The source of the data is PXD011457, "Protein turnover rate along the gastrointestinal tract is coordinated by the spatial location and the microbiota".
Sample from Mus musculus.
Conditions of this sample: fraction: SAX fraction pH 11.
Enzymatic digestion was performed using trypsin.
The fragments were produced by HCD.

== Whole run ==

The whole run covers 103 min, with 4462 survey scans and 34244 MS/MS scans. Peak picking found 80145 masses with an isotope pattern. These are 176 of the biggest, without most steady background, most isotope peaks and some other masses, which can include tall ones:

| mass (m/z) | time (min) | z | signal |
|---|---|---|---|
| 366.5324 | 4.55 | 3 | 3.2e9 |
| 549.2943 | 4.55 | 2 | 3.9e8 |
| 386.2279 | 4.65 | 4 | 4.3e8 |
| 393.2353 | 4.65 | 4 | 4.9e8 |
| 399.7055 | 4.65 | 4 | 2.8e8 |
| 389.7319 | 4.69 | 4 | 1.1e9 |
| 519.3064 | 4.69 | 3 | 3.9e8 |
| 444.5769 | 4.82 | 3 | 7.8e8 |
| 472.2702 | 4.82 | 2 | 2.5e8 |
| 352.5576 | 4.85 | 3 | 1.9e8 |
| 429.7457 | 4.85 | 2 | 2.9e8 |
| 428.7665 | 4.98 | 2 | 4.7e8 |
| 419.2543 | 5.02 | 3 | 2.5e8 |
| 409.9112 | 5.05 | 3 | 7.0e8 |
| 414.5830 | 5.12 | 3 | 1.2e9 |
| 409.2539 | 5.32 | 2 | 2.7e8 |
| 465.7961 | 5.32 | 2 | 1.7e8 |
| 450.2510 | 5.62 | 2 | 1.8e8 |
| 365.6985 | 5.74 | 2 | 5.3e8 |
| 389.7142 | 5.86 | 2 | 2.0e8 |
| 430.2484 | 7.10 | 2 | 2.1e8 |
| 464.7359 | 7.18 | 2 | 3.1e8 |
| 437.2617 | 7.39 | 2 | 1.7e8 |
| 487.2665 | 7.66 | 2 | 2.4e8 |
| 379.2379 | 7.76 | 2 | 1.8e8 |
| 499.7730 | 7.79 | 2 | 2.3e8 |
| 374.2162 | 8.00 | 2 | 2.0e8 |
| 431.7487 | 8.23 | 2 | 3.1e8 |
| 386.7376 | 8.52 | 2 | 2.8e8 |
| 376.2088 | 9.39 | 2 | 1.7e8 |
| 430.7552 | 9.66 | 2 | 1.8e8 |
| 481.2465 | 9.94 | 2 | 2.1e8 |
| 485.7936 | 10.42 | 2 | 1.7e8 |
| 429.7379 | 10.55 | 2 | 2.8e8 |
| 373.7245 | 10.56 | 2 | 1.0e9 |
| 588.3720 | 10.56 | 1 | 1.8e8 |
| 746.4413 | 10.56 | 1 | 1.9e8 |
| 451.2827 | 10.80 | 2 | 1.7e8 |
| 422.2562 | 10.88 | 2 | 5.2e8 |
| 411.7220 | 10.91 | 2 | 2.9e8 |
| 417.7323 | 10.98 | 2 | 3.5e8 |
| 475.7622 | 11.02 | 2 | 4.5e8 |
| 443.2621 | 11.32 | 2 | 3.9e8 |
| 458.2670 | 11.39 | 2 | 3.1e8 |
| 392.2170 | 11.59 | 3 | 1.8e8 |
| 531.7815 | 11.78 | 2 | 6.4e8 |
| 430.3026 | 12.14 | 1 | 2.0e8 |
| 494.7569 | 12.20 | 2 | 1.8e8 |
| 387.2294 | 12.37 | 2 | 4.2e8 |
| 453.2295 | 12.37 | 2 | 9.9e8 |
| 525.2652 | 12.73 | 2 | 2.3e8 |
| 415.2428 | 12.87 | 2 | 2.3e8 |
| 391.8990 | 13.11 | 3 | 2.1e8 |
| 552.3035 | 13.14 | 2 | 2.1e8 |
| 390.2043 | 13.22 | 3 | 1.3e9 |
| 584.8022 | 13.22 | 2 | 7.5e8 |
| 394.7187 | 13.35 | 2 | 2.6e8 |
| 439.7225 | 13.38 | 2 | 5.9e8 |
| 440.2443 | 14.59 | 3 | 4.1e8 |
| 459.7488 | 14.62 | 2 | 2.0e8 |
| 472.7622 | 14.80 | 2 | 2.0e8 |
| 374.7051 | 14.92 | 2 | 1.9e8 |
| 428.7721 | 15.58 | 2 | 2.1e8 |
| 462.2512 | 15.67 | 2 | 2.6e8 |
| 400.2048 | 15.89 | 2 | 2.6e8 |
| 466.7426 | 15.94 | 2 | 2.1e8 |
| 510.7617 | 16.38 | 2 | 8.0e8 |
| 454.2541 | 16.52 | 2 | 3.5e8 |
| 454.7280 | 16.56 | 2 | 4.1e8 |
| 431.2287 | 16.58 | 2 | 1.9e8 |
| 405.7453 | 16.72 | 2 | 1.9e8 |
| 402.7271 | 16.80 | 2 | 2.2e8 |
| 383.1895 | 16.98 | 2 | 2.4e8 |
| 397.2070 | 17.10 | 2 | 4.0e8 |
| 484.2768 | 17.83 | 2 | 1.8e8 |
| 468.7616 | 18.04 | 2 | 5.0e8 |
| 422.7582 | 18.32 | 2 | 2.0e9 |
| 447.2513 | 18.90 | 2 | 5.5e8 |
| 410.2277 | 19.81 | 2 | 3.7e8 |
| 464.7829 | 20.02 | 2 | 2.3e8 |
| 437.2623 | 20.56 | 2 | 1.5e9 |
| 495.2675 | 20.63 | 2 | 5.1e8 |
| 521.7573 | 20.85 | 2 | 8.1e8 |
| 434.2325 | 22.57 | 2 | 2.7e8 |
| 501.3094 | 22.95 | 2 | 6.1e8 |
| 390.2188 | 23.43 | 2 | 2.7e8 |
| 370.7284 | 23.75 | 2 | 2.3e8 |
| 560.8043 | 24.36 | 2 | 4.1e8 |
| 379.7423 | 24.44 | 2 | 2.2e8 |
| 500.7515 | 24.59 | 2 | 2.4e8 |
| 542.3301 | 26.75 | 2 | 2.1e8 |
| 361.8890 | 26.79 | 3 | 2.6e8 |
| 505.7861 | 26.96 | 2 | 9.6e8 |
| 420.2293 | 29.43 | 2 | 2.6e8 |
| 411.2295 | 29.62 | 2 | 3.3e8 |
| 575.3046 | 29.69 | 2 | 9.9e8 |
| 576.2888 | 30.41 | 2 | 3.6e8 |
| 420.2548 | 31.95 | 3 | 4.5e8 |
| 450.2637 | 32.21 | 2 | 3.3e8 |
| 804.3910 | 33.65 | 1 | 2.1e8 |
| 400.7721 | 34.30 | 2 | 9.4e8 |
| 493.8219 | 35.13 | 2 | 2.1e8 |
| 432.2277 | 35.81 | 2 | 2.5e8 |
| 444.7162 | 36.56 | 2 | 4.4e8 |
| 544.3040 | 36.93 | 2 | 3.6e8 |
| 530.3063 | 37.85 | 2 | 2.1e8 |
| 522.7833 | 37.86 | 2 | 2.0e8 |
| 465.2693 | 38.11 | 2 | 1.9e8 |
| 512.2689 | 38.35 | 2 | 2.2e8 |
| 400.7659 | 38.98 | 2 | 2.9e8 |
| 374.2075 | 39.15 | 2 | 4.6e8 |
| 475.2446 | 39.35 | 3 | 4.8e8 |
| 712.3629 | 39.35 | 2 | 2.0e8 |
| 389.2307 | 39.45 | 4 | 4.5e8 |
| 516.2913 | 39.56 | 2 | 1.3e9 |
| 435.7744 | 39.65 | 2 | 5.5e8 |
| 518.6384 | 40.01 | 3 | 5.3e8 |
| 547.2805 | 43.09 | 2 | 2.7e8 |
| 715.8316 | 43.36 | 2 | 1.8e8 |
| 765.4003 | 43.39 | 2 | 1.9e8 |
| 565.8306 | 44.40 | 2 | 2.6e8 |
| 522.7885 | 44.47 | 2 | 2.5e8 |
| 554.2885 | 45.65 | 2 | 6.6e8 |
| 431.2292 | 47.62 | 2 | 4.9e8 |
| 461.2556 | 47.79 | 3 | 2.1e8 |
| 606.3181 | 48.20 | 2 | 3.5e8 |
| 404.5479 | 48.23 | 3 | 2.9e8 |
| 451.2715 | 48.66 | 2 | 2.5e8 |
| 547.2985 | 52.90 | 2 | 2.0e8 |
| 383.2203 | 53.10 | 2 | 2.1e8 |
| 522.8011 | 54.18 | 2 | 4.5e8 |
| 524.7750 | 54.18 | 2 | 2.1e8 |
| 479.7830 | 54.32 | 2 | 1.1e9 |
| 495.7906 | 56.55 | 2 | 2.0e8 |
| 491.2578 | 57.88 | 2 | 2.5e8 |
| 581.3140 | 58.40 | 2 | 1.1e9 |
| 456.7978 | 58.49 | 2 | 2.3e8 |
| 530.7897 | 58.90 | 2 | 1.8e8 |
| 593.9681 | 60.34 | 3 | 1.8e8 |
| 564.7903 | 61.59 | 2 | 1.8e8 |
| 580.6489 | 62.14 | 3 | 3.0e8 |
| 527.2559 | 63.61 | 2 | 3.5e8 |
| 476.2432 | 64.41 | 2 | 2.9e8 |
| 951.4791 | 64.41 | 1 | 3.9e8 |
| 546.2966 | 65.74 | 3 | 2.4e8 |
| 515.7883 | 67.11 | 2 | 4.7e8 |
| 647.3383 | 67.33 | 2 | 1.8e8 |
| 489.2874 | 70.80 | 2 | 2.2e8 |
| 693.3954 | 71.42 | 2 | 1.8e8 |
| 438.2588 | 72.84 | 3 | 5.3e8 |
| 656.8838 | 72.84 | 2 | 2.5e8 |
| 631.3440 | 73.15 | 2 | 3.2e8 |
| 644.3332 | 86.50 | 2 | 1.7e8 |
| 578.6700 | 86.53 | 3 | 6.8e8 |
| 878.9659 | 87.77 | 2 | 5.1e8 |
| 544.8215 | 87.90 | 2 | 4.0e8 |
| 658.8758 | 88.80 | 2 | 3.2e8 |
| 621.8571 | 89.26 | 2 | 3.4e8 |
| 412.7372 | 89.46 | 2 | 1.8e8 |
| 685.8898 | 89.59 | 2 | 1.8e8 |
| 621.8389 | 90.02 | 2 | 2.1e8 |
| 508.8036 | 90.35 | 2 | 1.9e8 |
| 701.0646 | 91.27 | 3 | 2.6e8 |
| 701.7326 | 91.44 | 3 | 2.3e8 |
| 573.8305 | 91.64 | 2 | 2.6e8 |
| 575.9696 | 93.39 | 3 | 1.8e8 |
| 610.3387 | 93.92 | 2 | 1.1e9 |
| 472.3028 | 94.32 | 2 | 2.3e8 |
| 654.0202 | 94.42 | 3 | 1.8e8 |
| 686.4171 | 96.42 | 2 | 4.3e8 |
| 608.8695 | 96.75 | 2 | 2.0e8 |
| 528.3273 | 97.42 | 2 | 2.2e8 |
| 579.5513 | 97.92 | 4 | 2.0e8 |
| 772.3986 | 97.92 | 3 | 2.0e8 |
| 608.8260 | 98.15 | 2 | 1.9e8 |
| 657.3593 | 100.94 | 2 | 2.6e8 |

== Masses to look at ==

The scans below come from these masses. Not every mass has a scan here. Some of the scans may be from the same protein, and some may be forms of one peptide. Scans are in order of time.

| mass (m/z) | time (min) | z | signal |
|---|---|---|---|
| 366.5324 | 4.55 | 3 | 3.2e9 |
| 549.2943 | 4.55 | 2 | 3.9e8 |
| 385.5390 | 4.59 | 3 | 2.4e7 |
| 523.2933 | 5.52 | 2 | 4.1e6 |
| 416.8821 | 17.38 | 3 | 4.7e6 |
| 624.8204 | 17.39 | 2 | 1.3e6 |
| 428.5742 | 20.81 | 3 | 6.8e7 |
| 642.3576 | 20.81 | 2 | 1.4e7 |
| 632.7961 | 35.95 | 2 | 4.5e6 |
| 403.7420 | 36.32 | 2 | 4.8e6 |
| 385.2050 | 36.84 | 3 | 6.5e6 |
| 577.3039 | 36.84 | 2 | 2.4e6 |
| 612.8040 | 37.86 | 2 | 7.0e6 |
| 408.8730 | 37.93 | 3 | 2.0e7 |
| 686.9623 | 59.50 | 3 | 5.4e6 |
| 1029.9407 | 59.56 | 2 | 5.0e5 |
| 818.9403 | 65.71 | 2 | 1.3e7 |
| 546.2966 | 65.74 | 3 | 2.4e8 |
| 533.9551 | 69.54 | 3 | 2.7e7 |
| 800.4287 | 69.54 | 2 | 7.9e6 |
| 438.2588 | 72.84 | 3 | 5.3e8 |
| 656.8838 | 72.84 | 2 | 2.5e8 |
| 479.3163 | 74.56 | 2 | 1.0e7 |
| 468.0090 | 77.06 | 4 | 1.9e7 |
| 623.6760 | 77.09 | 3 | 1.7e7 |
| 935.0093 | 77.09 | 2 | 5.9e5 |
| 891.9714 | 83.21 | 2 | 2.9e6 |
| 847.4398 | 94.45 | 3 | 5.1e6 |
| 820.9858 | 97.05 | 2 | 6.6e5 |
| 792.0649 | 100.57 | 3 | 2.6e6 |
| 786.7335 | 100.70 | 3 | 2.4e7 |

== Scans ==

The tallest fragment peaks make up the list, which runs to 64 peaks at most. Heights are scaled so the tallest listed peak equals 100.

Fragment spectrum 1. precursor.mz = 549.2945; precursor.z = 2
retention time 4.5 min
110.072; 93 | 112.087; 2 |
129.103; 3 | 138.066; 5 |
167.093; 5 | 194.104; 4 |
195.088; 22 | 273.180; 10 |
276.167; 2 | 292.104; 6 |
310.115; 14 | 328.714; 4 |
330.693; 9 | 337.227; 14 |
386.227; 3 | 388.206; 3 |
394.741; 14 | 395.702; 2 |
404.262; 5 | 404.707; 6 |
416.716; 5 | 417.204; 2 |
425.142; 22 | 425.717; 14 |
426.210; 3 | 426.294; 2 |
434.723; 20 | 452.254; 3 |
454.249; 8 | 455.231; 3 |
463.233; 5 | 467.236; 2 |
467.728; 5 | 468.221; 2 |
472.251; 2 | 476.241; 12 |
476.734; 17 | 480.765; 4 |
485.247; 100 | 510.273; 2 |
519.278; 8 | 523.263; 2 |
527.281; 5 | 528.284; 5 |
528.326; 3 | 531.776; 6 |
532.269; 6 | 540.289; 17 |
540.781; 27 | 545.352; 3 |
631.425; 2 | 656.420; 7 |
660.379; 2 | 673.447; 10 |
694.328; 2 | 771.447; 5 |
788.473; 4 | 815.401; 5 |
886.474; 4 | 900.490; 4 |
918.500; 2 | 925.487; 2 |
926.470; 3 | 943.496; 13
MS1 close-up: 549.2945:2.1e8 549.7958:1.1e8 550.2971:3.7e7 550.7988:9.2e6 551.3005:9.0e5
Possible peptides:
1. HGDDLRRTK (prob. 99%)
Protein: Keratin, type II cytoskeletal 8 (Krt8, P11679) (or a close relative)
Peak assignments: 110.07: imm(H), 540.78: parent-NH3++, 425.14: b4, 195.09: b2, 540.29: parent-H2O++, 394.74: y6++, 337.23: y5++, 425.72: b7++, 310.12: b3, 943.50: y8-NH3, 476.24: b8++, 673.45: y5, 656.42: y5-NH3, 292.10: b3-H2O, 416.72: b7-H2O++, 167.09: a2, 404.26: y3, 467.73: b8-NH3++, 771.45: y6-NH3, 328.71: y5-NH3++, 886.47: y7-NH3, 480.77: y8++, 788.47: y6, 129.10: y1-H2O, 452.25: y7++, 386.23: y6-NH3++, 417.20: b7-NH3++, 426.29: internal LRR, 694.33: b6, 467.24: b8-H2O++, 472.25: y8-NH3++, 112.09: imm(R-NH3)

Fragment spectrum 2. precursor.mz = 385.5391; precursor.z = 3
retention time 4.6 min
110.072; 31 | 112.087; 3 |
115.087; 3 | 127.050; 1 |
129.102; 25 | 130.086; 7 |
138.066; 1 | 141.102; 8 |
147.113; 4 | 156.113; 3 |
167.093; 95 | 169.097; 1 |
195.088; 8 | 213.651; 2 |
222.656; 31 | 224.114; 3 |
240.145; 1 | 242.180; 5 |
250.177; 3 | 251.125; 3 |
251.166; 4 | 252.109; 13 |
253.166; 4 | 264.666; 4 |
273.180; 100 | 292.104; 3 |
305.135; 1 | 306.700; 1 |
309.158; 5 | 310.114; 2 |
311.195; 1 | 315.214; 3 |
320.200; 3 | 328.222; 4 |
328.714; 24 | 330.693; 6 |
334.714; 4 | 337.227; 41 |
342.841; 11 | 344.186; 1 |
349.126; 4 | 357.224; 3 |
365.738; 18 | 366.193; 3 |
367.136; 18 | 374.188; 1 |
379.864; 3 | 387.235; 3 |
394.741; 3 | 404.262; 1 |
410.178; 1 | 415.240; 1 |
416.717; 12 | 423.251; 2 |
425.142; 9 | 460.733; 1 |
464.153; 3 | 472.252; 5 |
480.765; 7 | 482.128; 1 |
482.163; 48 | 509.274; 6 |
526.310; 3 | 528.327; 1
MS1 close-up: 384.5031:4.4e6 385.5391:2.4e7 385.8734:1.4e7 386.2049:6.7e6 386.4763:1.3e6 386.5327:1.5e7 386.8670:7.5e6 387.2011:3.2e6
Possible peptides:
1. [+57.0215]-HGDDLRRTK (prob. 30%)
2. H[+57.0215]GDDLRRTK (prob. 20%)
3. HGD[+57.0215]DLRRTK (prob. 15%)
4. HGDD[+57.0215]LRRTK (prob. 5%)
Protein: Keratin, type II cytoskeletal 8 (Krt8, P11679) (or a close relative), if the peptide is right
Peak assignments under the best match: 167.09: a1, 482.16: b4, 337.23: y5++, 110.07: imm(H), 129.10: y1-H2O, 328.71: y5-NH3++, 367.14: b3, 252.11: b2, 195.09: b1, 130.09: y1-NH3, 480.77: y8++, 472.25: y8-NH3++, 328.22: y5-H2O++, 147.11: y1, 349.13: b3-H2O, 112.09: imm(R-NH3), 394.74: y6++, 387.24: y3-NH3, 224.11: a2, 464.15: b4-H2O, 379.86: parent-NH3+++, 404.26: y3

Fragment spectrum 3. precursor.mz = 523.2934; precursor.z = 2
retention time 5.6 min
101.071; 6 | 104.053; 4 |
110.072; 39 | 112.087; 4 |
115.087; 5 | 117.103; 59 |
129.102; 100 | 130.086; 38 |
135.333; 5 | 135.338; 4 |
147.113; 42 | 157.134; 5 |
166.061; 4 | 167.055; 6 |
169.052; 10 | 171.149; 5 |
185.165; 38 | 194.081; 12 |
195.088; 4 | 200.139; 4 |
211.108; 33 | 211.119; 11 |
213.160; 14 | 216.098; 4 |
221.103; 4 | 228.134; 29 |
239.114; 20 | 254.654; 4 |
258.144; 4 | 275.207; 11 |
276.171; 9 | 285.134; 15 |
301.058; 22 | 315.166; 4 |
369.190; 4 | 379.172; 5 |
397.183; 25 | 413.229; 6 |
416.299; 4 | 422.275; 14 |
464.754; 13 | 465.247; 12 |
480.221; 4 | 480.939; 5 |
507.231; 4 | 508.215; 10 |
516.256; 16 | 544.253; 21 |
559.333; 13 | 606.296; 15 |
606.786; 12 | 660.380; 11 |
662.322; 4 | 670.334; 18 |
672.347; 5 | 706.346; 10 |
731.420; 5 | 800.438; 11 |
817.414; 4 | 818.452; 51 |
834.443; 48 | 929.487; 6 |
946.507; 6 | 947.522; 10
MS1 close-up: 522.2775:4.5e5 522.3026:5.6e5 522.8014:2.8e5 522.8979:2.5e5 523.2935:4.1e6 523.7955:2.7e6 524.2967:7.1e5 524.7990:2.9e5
Possible peptides:
1. VQSATHFKK (prob. 99%)
Protein: Vacuolar protein sorting-associated protein 4B (Vps4b, P46467) (or a close relative)
Peak assignments: 129.10: y1-H2O, 818.45: y7, 147.11: y1, 110.07: imm(H), 130.09: y1-NH3, 211.11: b2-NH3, 228.13: b2, 397.18: internal SATH, 606.30: b6-H2O, 422.28: y3, 559.33: y4, 464.75: y8-H2O++, 465.25: y8-NH3++, 275.21: y2, 660.38: y5, 800.44: y7-H2O, 413.23: internal HFK, 946.51: y8, 929.49: y8-NH3, 101.07: imm(Q), 731.42: y6, 315.17: b3, 200.14: a2

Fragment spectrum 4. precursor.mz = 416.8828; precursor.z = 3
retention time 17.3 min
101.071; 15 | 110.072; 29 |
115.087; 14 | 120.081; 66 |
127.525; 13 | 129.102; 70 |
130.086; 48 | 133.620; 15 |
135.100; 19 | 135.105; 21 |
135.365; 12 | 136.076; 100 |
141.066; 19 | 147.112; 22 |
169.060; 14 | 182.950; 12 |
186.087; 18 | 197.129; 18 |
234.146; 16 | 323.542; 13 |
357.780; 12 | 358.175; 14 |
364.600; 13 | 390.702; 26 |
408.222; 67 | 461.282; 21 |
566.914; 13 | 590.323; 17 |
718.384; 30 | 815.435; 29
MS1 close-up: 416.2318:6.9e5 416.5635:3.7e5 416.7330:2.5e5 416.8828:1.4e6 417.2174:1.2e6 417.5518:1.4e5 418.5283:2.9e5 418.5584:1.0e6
Possible peptides:
1. ANFTPQETRGK (prob. 99%)
Protein: Breast carcinoma-amplified sequence 1 homolog (Bcas1, Q80YN3)
Peak assignments: 129.10: y1-H2O, 408.22: y7++, 120.08: imm(F), 130.09: y1-NH3, 718.38: y6, 815.44: y7, 147.11: y1, 461.28: y4, 186.09: b2, 590.32: y5, 101.07: imm(Q), 169.06: b2-NH3

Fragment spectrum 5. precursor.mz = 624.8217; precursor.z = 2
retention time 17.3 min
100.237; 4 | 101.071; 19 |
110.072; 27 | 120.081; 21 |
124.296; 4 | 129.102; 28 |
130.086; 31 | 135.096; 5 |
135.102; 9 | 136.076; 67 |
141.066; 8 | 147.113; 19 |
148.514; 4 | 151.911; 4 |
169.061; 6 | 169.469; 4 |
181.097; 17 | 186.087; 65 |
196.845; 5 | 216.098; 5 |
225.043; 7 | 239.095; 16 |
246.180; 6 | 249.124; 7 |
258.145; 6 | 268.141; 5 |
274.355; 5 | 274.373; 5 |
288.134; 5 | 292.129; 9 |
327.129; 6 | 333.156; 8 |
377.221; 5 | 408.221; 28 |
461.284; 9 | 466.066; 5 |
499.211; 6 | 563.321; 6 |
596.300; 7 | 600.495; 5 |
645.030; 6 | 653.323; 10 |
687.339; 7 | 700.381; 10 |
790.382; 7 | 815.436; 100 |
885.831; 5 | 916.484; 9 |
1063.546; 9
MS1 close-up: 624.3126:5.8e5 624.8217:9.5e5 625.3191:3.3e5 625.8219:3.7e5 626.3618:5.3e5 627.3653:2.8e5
The same neutral mass as scan 4, in a different charge state and at about the same time. Recurring here: that scan's b2, y1, y4, y7 and y7++.
Possible peptides:
1. ANFTPQETRGK (prob. 99%)
Protein: Breast carcinoma-amplified sequence 1 homolog (Bcas1, Q80YN3)
Peak assignments: 815.44: y7, 186.09: b2, 130.09: y1-NH3, 129.10: y1-H2O, 408.22: y7++, 120.08: imm(F), 101.07: imm(Q), 147.11: y1, 916.48: y8, 1063.55: y9, 461.28: y4, 333.16: b3, 249.12: internal FT, 169.06: b2-NH3

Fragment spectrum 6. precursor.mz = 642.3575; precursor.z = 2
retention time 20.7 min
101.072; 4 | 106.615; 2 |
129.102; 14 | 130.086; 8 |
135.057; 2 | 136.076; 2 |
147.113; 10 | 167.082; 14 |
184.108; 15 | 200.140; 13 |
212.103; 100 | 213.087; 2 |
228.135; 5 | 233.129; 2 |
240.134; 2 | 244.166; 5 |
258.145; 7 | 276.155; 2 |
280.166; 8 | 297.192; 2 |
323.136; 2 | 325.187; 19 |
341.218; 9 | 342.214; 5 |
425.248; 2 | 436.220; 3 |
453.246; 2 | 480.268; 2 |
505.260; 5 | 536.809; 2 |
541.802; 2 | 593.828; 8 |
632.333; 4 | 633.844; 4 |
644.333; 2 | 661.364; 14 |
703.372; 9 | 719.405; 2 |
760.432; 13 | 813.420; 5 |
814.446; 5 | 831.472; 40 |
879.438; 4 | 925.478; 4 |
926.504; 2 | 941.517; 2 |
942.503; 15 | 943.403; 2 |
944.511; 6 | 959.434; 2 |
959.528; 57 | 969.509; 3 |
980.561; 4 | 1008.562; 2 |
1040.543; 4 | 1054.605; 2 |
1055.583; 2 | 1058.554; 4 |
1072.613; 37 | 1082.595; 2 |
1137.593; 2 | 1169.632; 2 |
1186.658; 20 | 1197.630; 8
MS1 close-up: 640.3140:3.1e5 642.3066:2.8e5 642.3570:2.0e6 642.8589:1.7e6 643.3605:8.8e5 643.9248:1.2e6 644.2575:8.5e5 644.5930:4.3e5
Possible peptides:
1. PNIQAVRTQEK (prob. 99%)
Protein: Keratin, type II cytoskeletal 8 (Krt8, P11679) (or a close relative)
Peak assignments: 212.10: b2, 959.53: y8, 831.47: y7, 1072.61: y9, 1186.66: y10, 325.19: b3, 184.11: a2, 942.50: y8-NH3, 661.36: y5, 129.10: y1-H2O, 760.43: y6, 200.14: internal NI-CO, 147.11: y1, 130.09: y1-NH3, 593.83: y10++, 258.15: y2-H2O, 505.26: y4, 814.45: y7-NH3, 228.14: internal NI, 980.56: a9, 633.84: parent-NH3++, 101.07: imm(Q), 436.22: b4-NH3, 536.81: y9++, 297.19: a3, 1055.58: y9-NH3, 1008.56: b9, 276.16: y2, 1054.61: y9-H2O, 644.33: y5-NH3, 1169.63: y10-NH3, 480.27: y8++, 941.52: y8-H2O, 453.25: b4, 1137.59: b10, 425.25: a4

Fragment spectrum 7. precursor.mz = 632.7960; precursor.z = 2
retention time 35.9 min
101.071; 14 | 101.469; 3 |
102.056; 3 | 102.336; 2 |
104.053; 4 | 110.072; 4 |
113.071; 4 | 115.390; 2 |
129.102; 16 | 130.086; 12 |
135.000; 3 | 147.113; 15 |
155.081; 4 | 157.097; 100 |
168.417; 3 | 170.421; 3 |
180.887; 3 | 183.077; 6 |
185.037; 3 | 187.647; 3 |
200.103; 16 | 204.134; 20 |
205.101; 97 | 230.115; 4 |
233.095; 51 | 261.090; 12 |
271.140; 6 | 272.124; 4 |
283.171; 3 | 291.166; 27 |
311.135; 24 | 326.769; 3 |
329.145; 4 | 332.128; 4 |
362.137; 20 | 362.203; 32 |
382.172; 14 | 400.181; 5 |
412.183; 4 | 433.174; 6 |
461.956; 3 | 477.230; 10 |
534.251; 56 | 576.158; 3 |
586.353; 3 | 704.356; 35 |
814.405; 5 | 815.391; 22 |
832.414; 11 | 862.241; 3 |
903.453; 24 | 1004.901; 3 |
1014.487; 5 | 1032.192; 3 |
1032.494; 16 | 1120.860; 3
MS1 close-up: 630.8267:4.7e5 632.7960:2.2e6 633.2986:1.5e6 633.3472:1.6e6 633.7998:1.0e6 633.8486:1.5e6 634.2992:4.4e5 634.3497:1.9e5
Possible peptides:
1. TMEAQAVGDASGK (prob. 99%)
Protein: Breast carcinoma-amplified sequence 1 homolog (Bcas1, Q80YN3)
Peak assignments: 157.10: internal VG, 205.10: a2, 534.25: y6, 233.10: b2, 704.36: y8, 362.20: y4, 291.17: y3, 311.14: internal EAQ-H2O, 903.45: y10, 815.39: y9-NH3, 362.14: b3, 204.13: y2, 129.10: y1-H2O, 1032.49: y11, 200.10: internal AQ, 147.11: y1, 101.07: imm(Q), 130.09: y1-NH3, 261.09: internal ME, 832.41: y9, 477.23: y5, 433.17: b4, 271.14: internal AQA, 1014.49: y11-H2O, 400.18: internal EAQA, 814.41: y9-H2O, 332.13: internal MEA, 329.15: internal EAQ, 104.05: imm(M), 272.12: internal VGD, 102.06: imm(E)

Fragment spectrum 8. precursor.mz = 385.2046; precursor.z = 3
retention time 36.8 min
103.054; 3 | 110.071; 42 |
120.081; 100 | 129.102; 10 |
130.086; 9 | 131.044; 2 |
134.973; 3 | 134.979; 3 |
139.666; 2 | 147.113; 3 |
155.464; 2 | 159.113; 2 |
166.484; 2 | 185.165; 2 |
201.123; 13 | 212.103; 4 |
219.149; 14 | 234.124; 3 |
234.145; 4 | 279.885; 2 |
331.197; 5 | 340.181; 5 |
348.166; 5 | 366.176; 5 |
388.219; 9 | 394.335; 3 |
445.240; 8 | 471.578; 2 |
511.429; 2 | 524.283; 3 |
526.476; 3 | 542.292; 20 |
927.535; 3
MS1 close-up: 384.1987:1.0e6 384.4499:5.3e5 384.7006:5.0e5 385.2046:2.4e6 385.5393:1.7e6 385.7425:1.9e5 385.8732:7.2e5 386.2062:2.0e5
Possible peptides:
1. FVDLHPGGPSK (prob. 99%)
Protein: Sulfite oxidase, mitochondrial (Suox, Q8R086)
Peak assignments: 120.08: imm(F), 110.07: imm(H), 542.29: y6, 219.15: a2, 129.10: y1-H2O, 388.22: y4, 130.09: y1-NH3, 445.24: y5, 331.20: y3, 366.18: internal DLH, 340.18: y7++, 234.15: y2, 212.10: internal PGG, 147.11: y1, 524.28: y6-H2O

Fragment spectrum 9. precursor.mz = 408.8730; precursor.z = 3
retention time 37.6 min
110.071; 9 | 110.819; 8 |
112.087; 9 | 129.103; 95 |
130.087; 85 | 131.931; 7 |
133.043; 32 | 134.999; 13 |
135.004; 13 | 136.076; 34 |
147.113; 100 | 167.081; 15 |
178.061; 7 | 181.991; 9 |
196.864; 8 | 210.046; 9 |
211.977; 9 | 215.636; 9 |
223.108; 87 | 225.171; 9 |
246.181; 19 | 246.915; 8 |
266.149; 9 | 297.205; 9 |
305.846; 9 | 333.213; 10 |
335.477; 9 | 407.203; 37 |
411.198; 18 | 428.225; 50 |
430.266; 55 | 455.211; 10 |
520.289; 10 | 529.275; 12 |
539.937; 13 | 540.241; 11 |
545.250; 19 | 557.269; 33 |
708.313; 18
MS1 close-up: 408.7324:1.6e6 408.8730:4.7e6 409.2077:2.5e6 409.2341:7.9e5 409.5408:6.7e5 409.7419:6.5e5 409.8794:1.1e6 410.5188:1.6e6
Possible peptides:
1. SYRLC[+57.0215]DPSVK (prob. 99%)
Protein: Mitochondrial amidoxime reducing component 2 (Mtarc2, Q922Q1)
Peak assignments: 147.11: y1, 129.10: y1-H2O, 223.11: a2, 130.09: y1-NH3, 430.27: y4, 407.20: b3, 136.08: imm(Y), 133.04: imm(C(cam)), 545.25: internal RLC[+57.0215]D, 246.18: y2, 333.21: y3, 520.29: b4, 112.09: imm(R-NH3), 215.64: y4++

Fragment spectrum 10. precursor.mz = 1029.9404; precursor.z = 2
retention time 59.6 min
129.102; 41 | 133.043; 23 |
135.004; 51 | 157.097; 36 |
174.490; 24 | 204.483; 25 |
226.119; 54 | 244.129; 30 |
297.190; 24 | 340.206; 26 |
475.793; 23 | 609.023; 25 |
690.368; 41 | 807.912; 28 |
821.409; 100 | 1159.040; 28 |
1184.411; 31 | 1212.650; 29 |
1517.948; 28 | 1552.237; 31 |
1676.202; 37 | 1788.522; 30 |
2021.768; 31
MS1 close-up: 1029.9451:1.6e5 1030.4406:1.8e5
Possible peptides:
1. GVSVC[+57.0215]ETEC[+57.0215]TDMGLRC[+57.0215]GK (prob. 60%)
Protein: Mitochondrial amidoxime reducing component 2 (Mtarc2, Q922Q1), if the peptide is right
Peak assignments: 821.41: y7, 226.12: b3-H2O, 129.10: a2, 690.37: y6, 157.10: b2, 244.13: b3, 133.04: imm(C(cam))

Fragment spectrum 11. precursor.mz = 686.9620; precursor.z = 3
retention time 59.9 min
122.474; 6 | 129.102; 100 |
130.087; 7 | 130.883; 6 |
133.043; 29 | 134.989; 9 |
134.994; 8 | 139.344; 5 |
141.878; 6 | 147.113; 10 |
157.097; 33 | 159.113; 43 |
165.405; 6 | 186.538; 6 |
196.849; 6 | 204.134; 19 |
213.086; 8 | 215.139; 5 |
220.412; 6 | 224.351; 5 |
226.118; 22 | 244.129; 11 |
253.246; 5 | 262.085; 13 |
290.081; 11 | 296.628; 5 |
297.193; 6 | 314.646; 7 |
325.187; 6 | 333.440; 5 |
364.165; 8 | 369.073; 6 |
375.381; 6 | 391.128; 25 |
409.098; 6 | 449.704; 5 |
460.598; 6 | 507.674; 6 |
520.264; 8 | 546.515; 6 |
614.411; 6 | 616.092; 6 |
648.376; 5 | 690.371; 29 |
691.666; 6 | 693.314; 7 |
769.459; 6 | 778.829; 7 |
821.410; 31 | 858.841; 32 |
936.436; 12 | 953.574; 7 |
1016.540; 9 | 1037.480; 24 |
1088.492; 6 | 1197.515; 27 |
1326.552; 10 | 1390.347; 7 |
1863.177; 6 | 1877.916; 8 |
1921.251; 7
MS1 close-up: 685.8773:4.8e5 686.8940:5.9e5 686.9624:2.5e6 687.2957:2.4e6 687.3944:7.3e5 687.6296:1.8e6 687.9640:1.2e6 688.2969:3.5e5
Possible peptides:
1. GVSVC[+57.0215]ETEC[+57.0215]TDMGLRC[+57.0215]GK (prob. 99%)
Protein: Mitochondrial amidoxime reducing component 2 (Mtarc2, Q922Q1)
Peak assignments: 129.10: a2, 157.10: b2, 858.84: y14++, 821.41: y7, 690.37: y6, 133.04: imm(C(cam)), 1197.52: y10, 391.13: internal C[+57.0215]ET, 1037.48: y9, 226.12: b3-H2O, 204.13: y2, 262.09: internal C[+57.0215]T, 936.44: y8, 244.13: b3, 290.08: internal C[+57.0215]E, 1326.55: y11, 147.11: y1, 364.17: y3, 520.26: y4, 778.83: y13++, 130.09: y1-NH3, 325.19: b4-H2O

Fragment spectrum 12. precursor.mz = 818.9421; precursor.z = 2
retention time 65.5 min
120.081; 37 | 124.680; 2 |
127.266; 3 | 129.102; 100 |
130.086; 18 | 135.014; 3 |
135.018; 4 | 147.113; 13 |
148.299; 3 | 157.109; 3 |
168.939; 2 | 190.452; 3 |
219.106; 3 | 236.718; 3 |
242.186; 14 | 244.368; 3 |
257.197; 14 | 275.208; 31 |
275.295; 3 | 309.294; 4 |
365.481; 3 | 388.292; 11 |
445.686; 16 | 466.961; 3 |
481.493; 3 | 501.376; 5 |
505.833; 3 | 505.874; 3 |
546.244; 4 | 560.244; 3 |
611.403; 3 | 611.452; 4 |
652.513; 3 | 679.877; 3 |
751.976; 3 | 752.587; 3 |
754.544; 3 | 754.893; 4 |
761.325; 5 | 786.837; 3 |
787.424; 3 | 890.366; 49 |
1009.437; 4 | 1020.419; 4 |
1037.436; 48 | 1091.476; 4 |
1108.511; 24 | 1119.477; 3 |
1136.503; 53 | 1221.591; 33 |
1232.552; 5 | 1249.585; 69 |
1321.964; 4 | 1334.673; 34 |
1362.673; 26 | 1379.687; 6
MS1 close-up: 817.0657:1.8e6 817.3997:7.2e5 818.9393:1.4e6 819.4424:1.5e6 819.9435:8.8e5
Possible peptides:
1. RTEMENEFVLIKK (prob. 99%)
Protein: Keratin, type II cytoskeletal 8 (Krt8, P11679) (or a close relative)
Peak assignments: 129.10: y1-H2O, 1249.59: b10, 1136.50: b9, 890.37: b7, 1037.44: b8, 120.08: imm(F), 1334.67: a11, 1221.59: a10, 275.21: y2, 1362.67: b11, 1108.51: a9, 130.09: y1-NH3, 445.69: b7++, 257.20: y2-H2O, 242.19: internal IK, 147.11: y1, 388.29: y3, 1232.55: b10-NH3, 761.33: b6, 501.38: y4, 1009.44: a8, 560.24: b9-NH3++, 1119.48: b9-NH3

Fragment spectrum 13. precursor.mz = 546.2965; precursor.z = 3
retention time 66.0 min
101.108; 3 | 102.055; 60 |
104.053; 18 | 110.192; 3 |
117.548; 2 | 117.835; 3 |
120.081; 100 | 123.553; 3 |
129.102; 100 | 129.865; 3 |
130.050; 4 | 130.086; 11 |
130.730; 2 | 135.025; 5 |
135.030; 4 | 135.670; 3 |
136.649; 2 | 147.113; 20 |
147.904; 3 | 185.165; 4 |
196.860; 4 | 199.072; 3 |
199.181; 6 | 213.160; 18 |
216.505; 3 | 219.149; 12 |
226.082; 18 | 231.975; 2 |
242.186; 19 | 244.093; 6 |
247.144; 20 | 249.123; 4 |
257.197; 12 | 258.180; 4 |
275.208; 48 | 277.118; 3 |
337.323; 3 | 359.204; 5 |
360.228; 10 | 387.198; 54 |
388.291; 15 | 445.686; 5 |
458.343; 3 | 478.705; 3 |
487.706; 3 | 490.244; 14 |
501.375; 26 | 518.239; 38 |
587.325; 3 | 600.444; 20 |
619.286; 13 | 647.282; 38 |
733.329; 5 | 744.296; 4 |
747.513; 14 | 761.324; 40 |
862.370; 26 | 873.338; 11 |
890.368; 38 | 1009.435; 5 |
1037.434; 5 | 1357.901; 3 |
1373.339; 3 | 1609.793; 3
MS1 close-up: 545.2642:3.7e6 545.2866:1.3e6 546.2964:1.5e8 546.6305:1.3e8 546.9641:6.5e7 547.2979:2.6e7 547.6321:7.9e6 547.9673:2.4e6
Same neutral mass as scan 12, at another charge and at about the same time. Shared peaks include that scan's b6, b7, b7++, b8, y1, y2, y3 and y4.
Possible peptides:
1. RTEMENEFVLIKK (prob. 99%)
Protein: Keratin, type II cytoskeletal 8 (Krt8, P11679) (or a close relative)
Peak assignments: 120.08: imm(F), 129.10: y1-H2O, 102.06: imm(E), 387.20: b3, 275.21: y2, 761.32: b6, 890.37: b7, 647.28: b5, 518.24: b4, 501.38: y4, 862.37: a7, 247.14: internal FV, 147.11: y1, 600.44: y5, 242.19: internal IK, 226.08: internal EN-H2O, 104.05: imm(M), 213.16: internal VL, 388.29: y3, 747.51: y6, 490.24: a4, 619.29: a5, 257.20: y2-H2O, 219.15: internal FV-CO, 873.34: b7-NH3, 130.09: y1-NH3, 360.23: internal FVL, 244.09: internal EN, 1009.44: a8, 733.33: a6, 445.69: b7++, 1037.43: b8, 359.20: a3, 258.18: y2-NH3, 185.17: internal VL-CO, 249.12: internal EF-CO, 744.30: b6-NH3, 277.12: internal EF, 101.11: imm(K)

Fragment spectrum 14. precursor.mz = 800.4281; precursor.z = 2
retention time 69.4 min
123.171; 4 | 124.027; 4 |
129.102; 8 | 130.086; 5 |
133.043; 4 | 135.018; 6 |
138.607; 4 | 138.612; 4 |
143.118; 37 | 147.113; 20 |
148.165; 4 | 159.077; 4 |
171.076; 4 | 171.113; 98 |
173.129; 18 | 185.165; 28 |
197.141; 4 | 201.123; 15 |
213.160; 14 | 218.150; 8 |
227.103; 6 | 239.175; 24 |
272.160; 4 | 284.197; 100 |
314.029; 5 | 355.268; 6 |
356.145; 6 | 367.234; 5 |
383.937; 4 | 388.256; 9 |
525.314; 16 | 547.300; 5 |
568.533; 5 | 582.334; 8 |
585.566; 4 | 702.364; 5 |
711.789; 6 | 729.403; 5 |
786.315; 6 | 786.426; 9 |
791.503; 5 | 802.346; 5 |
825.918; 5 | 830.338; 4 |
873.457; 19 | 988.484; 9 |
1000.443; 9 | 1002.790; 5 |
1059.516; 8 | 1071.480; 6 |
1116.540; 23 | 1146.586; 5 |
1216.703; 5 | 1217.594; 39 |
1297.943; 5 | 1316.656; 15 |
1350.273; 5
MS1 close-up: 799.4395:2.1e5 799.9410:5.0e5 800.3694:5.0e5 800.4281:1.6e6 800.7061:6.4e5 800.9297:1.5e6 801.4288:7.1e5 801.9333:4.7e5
Possible peptides:
1. AVLVTGADSGFGHGLAK (prob. 99%)
Protein: Estradiol 17-beta-dehydrogenase 2 (Hsd17b2, P51658)
Peak assignments: 284.20: b3, 171.11: b2, 1217.59: y13, 143.12: a2, 185.17: internal VL-CO, 1116.54: y12, 147.11: y1, 873.46: y9, 525.31: y5, 201.12: y2-NH3, 1316.66: y14, 213.16: internal VL, 988.48: y10, 388.26: y4, 786.43: y8, 129.10: y1-H2O, 582.33: y6, 1059.52: y11, 218.15: y2, 729.40: y7, 130.09: y1-NH3, 159.08: internal TG

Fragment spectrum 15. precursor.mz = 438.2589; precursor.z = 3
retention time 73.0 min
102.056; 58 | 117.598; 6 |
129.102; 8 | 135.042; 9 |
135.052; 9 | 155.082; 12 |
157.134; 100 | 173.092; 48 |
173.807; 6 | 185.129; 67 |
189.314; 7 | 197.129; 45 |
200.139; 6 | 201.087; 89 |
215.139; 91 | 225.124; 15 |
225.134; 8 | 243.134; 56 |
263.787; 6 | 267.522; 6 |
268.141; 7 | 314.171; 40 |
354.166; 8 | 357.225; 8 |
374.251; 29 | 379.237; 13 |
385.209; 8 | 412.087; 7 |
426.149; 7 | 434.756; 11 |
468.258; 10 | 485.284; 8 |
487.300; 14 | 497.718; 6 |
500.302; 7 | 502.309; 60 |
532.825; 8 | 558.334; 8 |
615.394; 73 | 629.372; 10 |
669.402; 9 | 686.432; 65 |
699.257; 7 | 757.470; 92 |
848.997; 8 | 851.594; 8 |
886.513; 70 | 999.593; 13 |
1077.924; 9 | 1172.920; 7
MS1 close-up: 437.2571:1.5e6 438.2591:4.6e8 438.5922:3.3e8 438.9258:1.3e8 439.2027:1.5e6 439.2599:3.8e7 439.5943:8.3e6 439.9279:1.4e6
Possible peptides:
1. LAELEAALQRAK (prob. 99%)
Protein: Keratin, type II cytoskeletal 8 (Krt8, P11679) (or a close relative)
Peak assignments: 157.13: a2, 757.47: y7, 215.14: internal EL-CO, 201.09: internal AE, 615.39: y5, 886.51: y8, 185.13: b2, 686.43: y6, 502.31: y4, 102.06: imm(E), 243.13: internal EL, 173.09: internal AE-CO, 314.17: b3, 374.25: y3, 225.12: internal EL-H2O, 379.24: y7++, 999.59: y9, 434.76: y8-H2O++, 669.40: y6-NH3, 129.10: y1-H2O, 485.28: y4-NH3, 357.23: y3-NH3, 385.21: internal LEAA, 500.30: y9++, 200.14: y2-H2O

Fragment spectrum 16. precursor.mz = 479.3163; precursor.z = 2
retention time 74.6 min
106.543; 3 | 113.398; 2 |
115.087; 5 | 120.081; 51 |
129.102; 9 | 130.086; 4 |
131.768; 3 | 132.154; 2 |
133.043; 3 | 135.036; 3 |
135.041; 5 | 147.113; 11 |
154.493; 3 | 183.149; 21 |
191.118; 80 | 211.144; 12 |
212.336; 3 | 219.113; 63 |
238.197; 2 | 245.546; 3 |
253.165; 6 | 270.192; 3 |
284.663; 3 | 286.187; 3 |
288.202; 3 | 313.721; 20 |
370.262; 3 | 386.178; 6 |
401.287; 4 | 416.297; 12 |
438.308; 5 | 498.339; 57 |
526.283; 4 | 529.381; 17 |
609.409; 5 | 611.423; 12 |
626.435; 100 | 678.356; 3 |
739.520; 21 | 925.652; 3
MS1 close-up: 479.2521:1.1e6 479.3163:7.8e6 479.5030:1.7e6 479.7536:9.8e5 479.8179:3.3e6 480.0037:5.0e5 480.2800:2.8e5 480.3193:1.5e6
Possible peptides:
1. AFLPLLRK (prob. 99%)
Protein: Estradiol 17-beta-dehydrogenase 2 (Hsd17b2, P51658)
Peak assignments: 626.44: y5, 191.12: a2, 219.11: b2, 120.08: imm(F), 739.52: y6, 183.15: internal LP-CO, 313.72: y5++, 529.38: y4, 211.14: internal LP, 416.30: y3, 147.11: y1, 129.10: y1-H2O, 609.41: y5-NH3, 130.09: y1-NH3, 286.19: y2-NH3, 270.19: internal LR, 370.26: y6++

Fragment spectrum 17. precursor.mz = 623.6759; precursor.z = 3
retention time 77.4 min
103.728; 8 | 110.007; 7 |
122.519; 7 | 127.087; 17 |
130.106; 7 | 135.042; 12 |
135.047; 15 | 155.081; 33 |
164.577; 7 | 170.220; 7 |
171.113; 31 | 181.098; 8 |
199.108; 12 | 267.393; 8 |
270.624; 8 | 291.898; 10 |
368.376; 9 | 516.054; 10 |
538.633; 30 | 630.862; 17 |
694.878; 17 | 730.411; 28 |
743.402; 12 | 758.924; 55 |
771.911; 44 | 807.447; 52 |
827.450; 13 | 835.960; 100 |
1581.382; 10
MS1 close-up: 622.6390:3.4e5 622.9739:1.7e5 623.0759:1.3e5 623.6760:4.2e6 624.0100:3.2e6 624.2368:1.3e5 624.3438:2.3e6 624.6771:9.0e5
Possible peptides:
1. TPGPGAQSALRALARSGMK (prob. 90%)
Protein: Small ribosomal subunit protein uS11 (Rps14, P62264)
Peak assignments: 835.96: y17++, 758.92: y15++, 807.45: y16++, 155.08: internal PG, 171.11: a2, 538.63: y16+++, 730.41: y14++, 630.86: y12++, 127.09: internal PG-CO, 827.45: y17-NH3++, 199.11: b2, 181.10: b2-H2O

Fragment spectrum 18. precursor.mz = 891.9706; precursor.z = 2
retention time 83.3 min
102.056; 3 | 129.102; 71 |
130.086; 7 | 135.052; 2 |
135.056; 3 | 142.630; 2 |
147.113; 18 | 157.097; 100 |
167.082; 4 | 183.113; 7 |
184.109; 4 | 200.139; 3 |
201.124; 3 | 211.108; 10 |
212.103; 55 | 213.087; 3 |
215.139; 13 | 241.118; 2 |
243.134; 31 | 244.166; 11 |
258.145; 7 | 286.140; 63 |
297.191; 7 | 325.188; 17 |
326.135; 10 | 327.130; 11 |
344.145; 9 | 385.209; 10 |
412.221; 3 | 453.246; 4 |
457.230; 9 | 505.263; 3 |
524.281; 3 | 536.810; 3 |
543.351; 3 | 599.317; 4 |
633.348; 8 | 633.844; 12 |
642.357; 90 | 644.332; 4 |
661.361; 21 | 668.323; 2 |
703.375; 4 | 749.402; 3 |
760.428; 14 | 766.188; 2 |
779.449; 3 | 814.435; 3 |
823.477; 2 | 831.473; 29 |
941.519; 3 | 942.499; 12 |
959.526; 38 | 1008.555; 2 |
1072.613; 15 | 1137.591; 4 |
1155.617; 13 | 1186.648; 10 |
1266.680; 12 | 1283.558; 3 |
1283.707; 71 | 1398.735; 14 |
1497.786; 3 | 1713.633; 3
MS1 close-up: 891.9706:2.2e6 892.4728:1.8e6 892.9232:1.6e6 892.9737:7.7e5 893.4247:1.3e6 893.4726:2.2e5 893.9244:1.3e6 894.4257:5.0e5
Compared with scan 6, this peptide measures about 499.23 Da heavier. The peaks in common include that scan's y4, y5, y6, y7, y8, y9, y9++ and y10.
Possible peptides:
1. [+43.0058]-LEVDPNIQAVRTQEK (prob. 90%)
Protein: Keratin, type II cytoskeletal 8 (Krt8, P11679) (or a close relative)
Peak assignments: 157.10: b1, 642.36: y11++, 129.10: a1, 1283.71: y11, 286.14: b2, 212.10: internal PN, 959.53: y8, 831.47: y7, 661.36: y5, 147.11: y1, 325.19: internal PNI, 1072.61: y9, 1398.74: y12, 760.43: y6, 942.50: y8-NH3, 633.84: y11-NH3++, 1266.68: y11-NH3, 327.13: internal DPN, 1186.65: y10, 385.21: b3, 326.14: internal EVD-H2O, 344.15: internal EVD, 633.35: y11-H2O++, 130.09: y1-NH3, 258.15: a2, 453.25: internal PNIQ, 644.33: y5-NH3, 184.11: internal PN-CO, 505.26: y4, 102.06: imm(E), 524.28: internal PNIQA, 749.40: y13++, 814.44: y7-NH3, 536.81: y9++, 213.09: internal DP, 941.52: y8-H2O

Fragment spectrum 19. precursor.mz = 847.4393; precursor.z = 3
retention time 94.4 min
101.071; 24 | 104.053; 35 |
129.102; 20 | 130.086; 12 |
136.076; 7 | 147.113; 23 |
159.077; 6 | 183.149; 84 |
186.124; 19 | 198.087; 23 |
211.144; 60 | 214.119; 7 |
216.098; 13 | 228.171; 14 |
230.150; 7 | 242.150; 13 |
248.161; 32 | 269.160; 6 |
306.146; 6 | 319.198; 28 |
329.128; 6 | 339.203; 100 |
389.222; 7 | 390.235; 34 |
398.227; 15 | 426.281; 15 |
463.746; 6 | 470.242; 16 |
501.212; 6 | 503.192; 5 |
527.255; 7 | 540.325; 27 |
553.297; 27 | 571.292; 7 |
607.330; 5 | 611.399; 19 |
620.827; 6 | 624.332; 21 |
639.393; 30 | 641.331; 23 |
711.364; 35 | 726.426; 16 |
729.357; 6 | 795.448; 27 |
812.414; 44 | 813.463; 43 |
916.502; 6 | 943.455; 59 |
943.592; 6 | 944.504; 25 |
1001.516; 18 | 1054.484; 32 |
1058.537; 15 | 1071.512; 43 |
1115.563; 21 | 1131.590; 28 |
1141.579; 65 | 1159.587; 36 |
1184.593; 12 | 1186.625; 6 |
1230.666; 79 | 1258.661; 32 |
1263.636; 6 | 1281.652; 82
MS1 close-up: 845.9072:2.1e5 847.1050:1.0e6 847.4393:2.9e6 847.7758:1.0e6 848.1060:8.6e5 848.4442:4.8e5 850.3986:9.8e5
Possible peptides:
1. GRLVNVSSMGGTVPLQMTSAYAATK as its M+1 isotope (prob. 99%)
Protein: Estradiol 17-beta-dehydrogenase 2 (Hsd17b2, P51658)
Peak assignments: 339.20: internal PLQ, 183.15: internal PL-CO, 1281.65: y12, 1230.67: a13, 1141.58: b12-H2O, 211.14: internal PL, 943.46: y9, 812.41: y8, 813.46: b8, 1071.51: y10, 1159.59: b12, 104.05: imm(M), 711.36: y7, 390.24: y4, 1258.66: b13, 248.16: y2, 1054.48: y10-NH3, 639.39: b6, 319.20: y3, 1131.59: a12, 540.33: b5, 553.30: y5, 795.45: b8-H2O, 944.50: b9, 101.07: imm(Q), 641.33: y12++, 198.09: internal GGT-H2O, 147.11: y1, 624.33: y6, 129.10: y1-H2O, 186.12: internal VN-CO, 611.40: a6, 1001.52: b10, 726.43: b7, 470.24: internal PLQM, 1058.54: b11, 426.28: b4, 398.23: b8-H2O++, 242.15: internal LQ, 216.10: internal GGT, 130.09: y1-NH3, 1184.59: y11, 214.12: internal VN, 571.29: b12-H2O++, 230.15: y2-H2O, 527.26: y10-H2O++, 136.08: imm(Y), 916.50: a9, 159.08: internal GT, 1263.64: y12-H2O, 620.83: b13-H2O++, 306.15: internal AYA, 463.75: b9-H2O++

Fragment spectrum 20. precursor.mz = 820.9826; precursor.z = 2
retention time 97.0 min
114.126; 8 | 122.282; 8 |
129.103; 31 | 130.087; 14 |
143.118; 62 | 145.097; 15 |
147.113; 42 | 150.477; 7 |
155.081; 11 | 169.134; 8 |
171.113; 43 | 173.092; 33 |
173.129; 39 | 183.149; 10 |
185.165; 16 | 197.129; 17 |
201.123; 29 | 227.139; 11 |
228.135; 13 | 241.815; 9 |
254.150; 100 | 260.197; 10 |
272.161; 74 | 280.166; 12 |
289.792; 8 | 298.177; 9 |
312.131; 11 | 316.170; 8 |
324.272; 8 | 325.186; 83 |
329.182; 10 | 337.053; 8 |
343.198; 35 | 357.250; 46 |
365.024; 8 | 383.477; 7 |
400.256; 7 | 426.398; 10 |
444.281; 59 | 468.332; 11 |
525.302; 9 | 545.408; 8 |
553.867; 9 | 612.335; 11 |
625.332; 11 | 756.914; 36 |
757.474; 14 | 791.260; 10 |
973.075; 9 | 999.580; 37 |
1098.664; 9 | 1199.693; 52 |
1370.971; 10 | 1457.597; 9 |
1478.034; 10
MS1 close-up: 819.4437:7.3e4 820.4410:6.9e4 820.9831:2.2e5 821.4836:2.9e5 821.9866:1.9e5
Possible peptides:
1. GITAVTVNQSLLSPLK (prob. 99%)
Protein: Keratin, type II cytoskeletal 8 (Krt8, P11679) (or a close relative)
Peak assignments: 254.15: b3-H2O, 325.19: b4-H2O, 272.16: b3, 143.12: a2, 444.28: y4, 1199.69: y11, 357.25: y3, 171.11: b2, 147.11: y1, 173.13: internal VT-CO, 999.58: y9, 343.20: b4, 173.09: internal TA, 129.10: y1-H2O, 201.12: internal VT, 145.10: internal TA-CO, 757.47: y7, 130.09: y1-NH3, 280.17: internal LSP-H2O, 155.08: internal TA-H2O, 260.20: y2, 329.18: internal QSL, 298.18: internal LSP, 525.30: b6-H2O

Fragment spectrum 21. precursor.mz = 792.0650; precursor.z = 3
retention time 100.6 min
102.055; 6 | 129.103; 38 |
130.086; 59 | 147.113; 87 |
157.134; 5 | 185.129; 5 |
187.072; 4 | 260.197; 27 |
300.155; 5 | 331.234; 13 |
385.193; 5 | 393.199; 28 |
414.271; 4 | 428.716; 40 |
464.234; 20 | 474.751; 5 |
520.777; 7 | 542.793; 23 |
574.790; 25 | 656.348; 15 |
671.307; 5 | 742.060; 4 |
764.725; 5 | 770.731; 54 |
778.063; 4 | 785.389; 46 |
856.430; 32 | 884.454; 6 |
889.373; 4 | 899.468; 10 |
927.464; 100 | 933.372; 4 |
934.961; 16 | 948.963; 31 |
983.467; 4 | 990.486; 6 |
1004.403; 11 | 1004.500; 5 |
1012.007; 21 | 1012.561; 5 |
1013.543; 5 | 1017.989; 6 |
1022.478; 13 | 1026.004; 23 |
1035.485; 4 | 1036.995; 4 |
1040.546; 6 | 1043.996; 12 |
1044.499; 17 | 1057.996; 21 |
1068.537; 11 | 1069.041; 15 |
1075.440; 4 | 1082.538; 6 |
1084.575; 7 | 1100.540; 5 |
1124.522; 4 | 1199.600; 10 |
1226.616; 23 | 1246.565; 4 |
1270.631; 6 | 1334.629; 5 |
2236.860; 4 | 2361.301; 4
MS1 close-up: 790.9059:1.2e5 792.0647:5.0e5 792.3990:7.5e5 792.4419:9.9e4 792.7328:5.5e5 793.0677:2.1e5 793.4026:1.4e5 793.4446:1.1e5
Possible peptides:
1. [+43.0058]-GQRASLEAAIADAEQRGEM[+15.9949]AIK (prob. 60%)
Protein: Keratin, type II cytoskeletal 8 (Krt8, P11679) (or a close relative), if the peptide is right
Peak assignments: 927.46: b9, 147.11: y1, 130.09: y1-NH3, 770.73: parent-CH4SO+++, 785.39: b7, 428.72: b8++, 129.10: y1-H2O, 856.43: b8, 948.96: b18++, 393.20: b7++, 260.20: y2, 574.79: y10++, 542.79: y10-CH4SO++, 1226.62: b12, 1058.00: b20++, 464.23: b9++, 656.35: b6, 1022.48: b19++, 331.23: y3, 899.47: a9, 1199.60: y11-CH4SO, 520.78: b10++, 1084.58: y10-CH4SO, 1270.63: y12-CH4SO, 102.06: imm(E), 1040.55: b10, 474.75: y8++, 385.19: b3, 1334.63: y12, 300.16: internal IAD, 157.13: internal AI-CO, 1013.54: y9-CH4SO, 185.13: internal AI, 187.07: internal AD, 414.27: y4-CH4SO, 1246.57: y11-NH3

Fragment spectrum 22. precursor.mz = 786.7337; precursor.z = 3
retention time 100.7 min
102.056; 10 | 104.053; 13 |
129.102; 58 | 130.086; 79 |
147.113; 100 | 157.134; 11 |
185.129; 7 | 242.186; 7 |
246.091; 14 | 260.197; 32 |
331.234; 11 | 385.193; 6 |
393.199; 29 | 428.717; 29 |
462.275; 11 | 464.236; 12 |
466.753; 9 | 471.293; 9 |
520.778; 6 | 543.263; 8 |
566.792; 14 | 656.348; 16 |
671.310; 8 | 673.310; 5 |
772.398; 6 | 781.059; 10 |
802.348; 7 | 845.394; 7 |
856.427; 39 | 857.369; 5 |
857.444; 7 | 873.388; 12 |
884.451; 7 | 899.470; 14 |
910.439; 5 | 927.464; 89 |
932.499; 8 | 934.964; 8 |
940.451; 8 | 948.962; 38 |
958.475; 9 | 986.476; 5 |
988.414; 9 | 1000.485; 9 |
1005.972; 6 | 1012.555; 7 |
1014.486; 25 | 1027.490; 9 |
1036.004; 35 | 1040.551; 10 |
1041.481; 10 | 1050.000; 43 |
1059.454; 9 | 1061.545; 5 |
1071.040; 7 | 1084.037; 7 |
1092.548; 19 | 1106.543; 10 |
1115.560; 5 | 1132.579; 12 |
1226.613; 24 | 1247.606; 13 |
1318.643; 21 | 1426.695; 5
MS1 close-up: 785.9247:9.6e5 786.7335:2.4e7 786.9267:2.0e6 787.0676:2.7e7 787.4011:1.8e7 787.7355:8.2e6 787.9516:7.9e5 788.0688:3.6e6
Possible peptides:
1. [+43.0058]-GQRASLEAAIADAEQRGEMAIK (prob. 75%)
Protein: Keratin, type II cytoskeletal 8 (Krt8, P11679) (or a close relative), if the peptide is right
Peak assignments: 147.11: y1, 927.46: b9, 130.09: y1-NH3, 129.10: y1-H2O, 1050.00: b20++, 856.43: b8, 948.96: b18++, 260.20: y2, 428.72: b8++, 393.20: b7++, 1014.49: b19++, 1226.61: b12, 1318.64: y12, 656.35: b6, 899.47: y17-H2O++, 566.79: y10++, 104.05: imm(M), 1247.61: y11, 464.24: b9++, 1132.58: y10, 331.23: y3, 157.13: internal AI-CO, 462.28: y4, 102.06: imm(E), 781.06: parent-NH3+++, 1041.48: b20-NH3++, 1040.55: b10, 1106.54: b21++, 466.75: y8++, 940.45: b18-NH3++, 932.50: y8, 543.26: b5, 1012.56: a10, 242.19: y2-H2O, 185.13: internal AI, 1005.97: b19-NH3++, 520.78: b10++, 385.19: b3, 1061.55: y9, 910.44: b9-NH3, 1426.70: b14, 1115.56: y10-NH3

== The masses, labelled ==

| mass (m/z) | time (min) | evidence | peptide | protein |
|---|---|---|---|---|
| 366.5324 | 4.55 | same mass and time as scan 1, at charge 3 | HGDDLRRTK | Krt8 (or a close relative) |
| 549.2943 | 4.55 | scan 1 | HGDDLRRTK | Krt8 (or a close relative) |
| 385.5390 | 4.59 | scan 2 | [+57.0215]-HGDDLRRTK (only a guess) | Krt8 (or a close relative), if the peptide is right |
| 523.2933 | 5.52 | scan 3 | VQSATHFKK | Vps4b (or a close relative) |
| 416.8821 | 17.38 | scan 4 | ANFTPQETRGK | Bcas1 |
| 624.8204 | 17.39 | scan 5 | ANFTPQETRGK | Bcas1 |
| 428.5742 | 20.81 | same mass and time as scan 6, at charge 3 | PNIQAVRTQEK | Krt8 (or a close relative) |
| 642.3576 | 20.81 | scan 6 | PNIQAVRTQEK | Krt8 (or a close relative) |
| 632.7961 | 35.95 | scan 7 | TMEAQAVGDASGK | Bcas1 |
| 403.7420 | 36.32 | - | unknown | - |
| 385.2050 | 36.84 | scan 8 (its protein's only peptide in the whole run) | FVDLHPGGPSK | Suox (rests on one peptide) |
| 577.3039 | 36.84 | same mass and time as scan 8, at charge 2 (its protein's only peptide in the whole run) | FVDLHPGGPSK | Suox (rests on one peptide) |
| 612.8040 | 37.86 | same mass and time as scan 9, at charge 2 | SYRLC[+57.0215]DPSVK | Mtarc2 |
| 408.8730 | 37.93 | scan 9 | SYRLC[+57.0215]DPSVK | Mtarc2 |
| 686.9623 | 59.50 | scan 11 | GVSVC[+57.0215]ETEC[+57.0215]TDMGLRC[+57.0215]GK | Mtarc2 |
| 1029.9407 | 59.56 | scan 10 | GVSVC[+57.0215]ETEC[+57.0215]TDMGLRC[+57.0215]GK (uncertain) | Mtarc2, if the peptide is right |
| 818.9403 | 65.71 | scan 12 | RTEMENEFVLIKK | Krt8 (or a close relative) |
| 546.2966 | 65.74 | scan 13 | RTEMENEFVLIKK | Krt8 (or a close relative) |
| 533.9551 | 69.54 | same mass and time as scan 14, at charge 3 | AVLVTGADSGFGHGLAK | Hsd17b2 |
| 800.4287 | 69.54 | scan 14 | AVLVTGADSGFGHGLAK | Hsd17b2 |
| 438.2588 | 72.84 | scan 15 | LAELEAALQRAK | Krt8 (or a close relative) |
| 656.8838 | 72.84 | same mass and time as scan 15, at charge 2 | LAELEAALQRAK | Krt8 (or a close relative) |
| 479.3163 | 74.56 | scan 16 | AFLPLLRK | Hsd17b2 |
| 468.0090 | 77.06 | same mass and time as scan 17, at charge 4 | TPGPGAQSALRALARSGMK | Rps14 |
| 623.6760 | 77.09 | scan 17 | TPGPGAQSALRALARSGMK | Rps14 |
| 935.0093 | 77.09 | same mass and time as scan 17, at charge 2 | TPGPGAQSALRALARSGMK | Rps14 |
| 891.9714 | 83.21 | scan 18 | [+43.0058]-LEVDPNIQAVRTQEK | Krt8 (or a close relative) |
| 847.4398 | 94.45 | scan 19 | GRLVNVSSMGGTVPLQMTSAYAATK as its M+1 isotope | Hsd17b2 |
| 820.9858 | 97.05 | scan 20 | GITAVTVNQSLLSPLK | Krt8 (or a close relative) |
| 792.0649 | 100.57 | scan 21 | [+43.0058]-GQRASLEAAIADAEQRGEM[+15.9949]AIK (uncertain) | Krt8 (or a close relative), if the peptide is right |
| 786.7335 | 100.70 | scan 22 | [+43.0058]-GQRASLEAAIADAEQRGEMAIK (uncertain) | Krt8 (or a close relative), if the peptide is right |

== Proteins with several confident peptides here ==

- Scans 1, 6, 12, 13, 15, 18 and 20: 6 peptides of Keratin, type II cytoskeletal 8 (Krt8, P11679). These scans cover residues 68-98, 192-204, 302-310 and 359-370 of its 490 residues. Scans 2, 21 and 22 may belong here too.
- Scans 4, 5 and 7: 2 peptides of Breast carcinoma-amplified sequence 1 homolog (Bcas1, Q80YN3). These scans cover residues 69-81 and 372-382 of its 633 residues.
- Scans 9 and 11: 2 peptides of Mitochondrial amidoxime reducing component 2 (Mtarc2, Q922Q1). These scans cover residues 70-87 and 297-306 of its 338 residues. Scan 10 may belong here too.
- Scans 14, 16 and 19: 3 peptides of Estradiol 17-beta-dehydrogenase 2 (Hsd17b2, P51658). These scans cover residues 85-101, 203-210 and 213-237 of its 381 residues.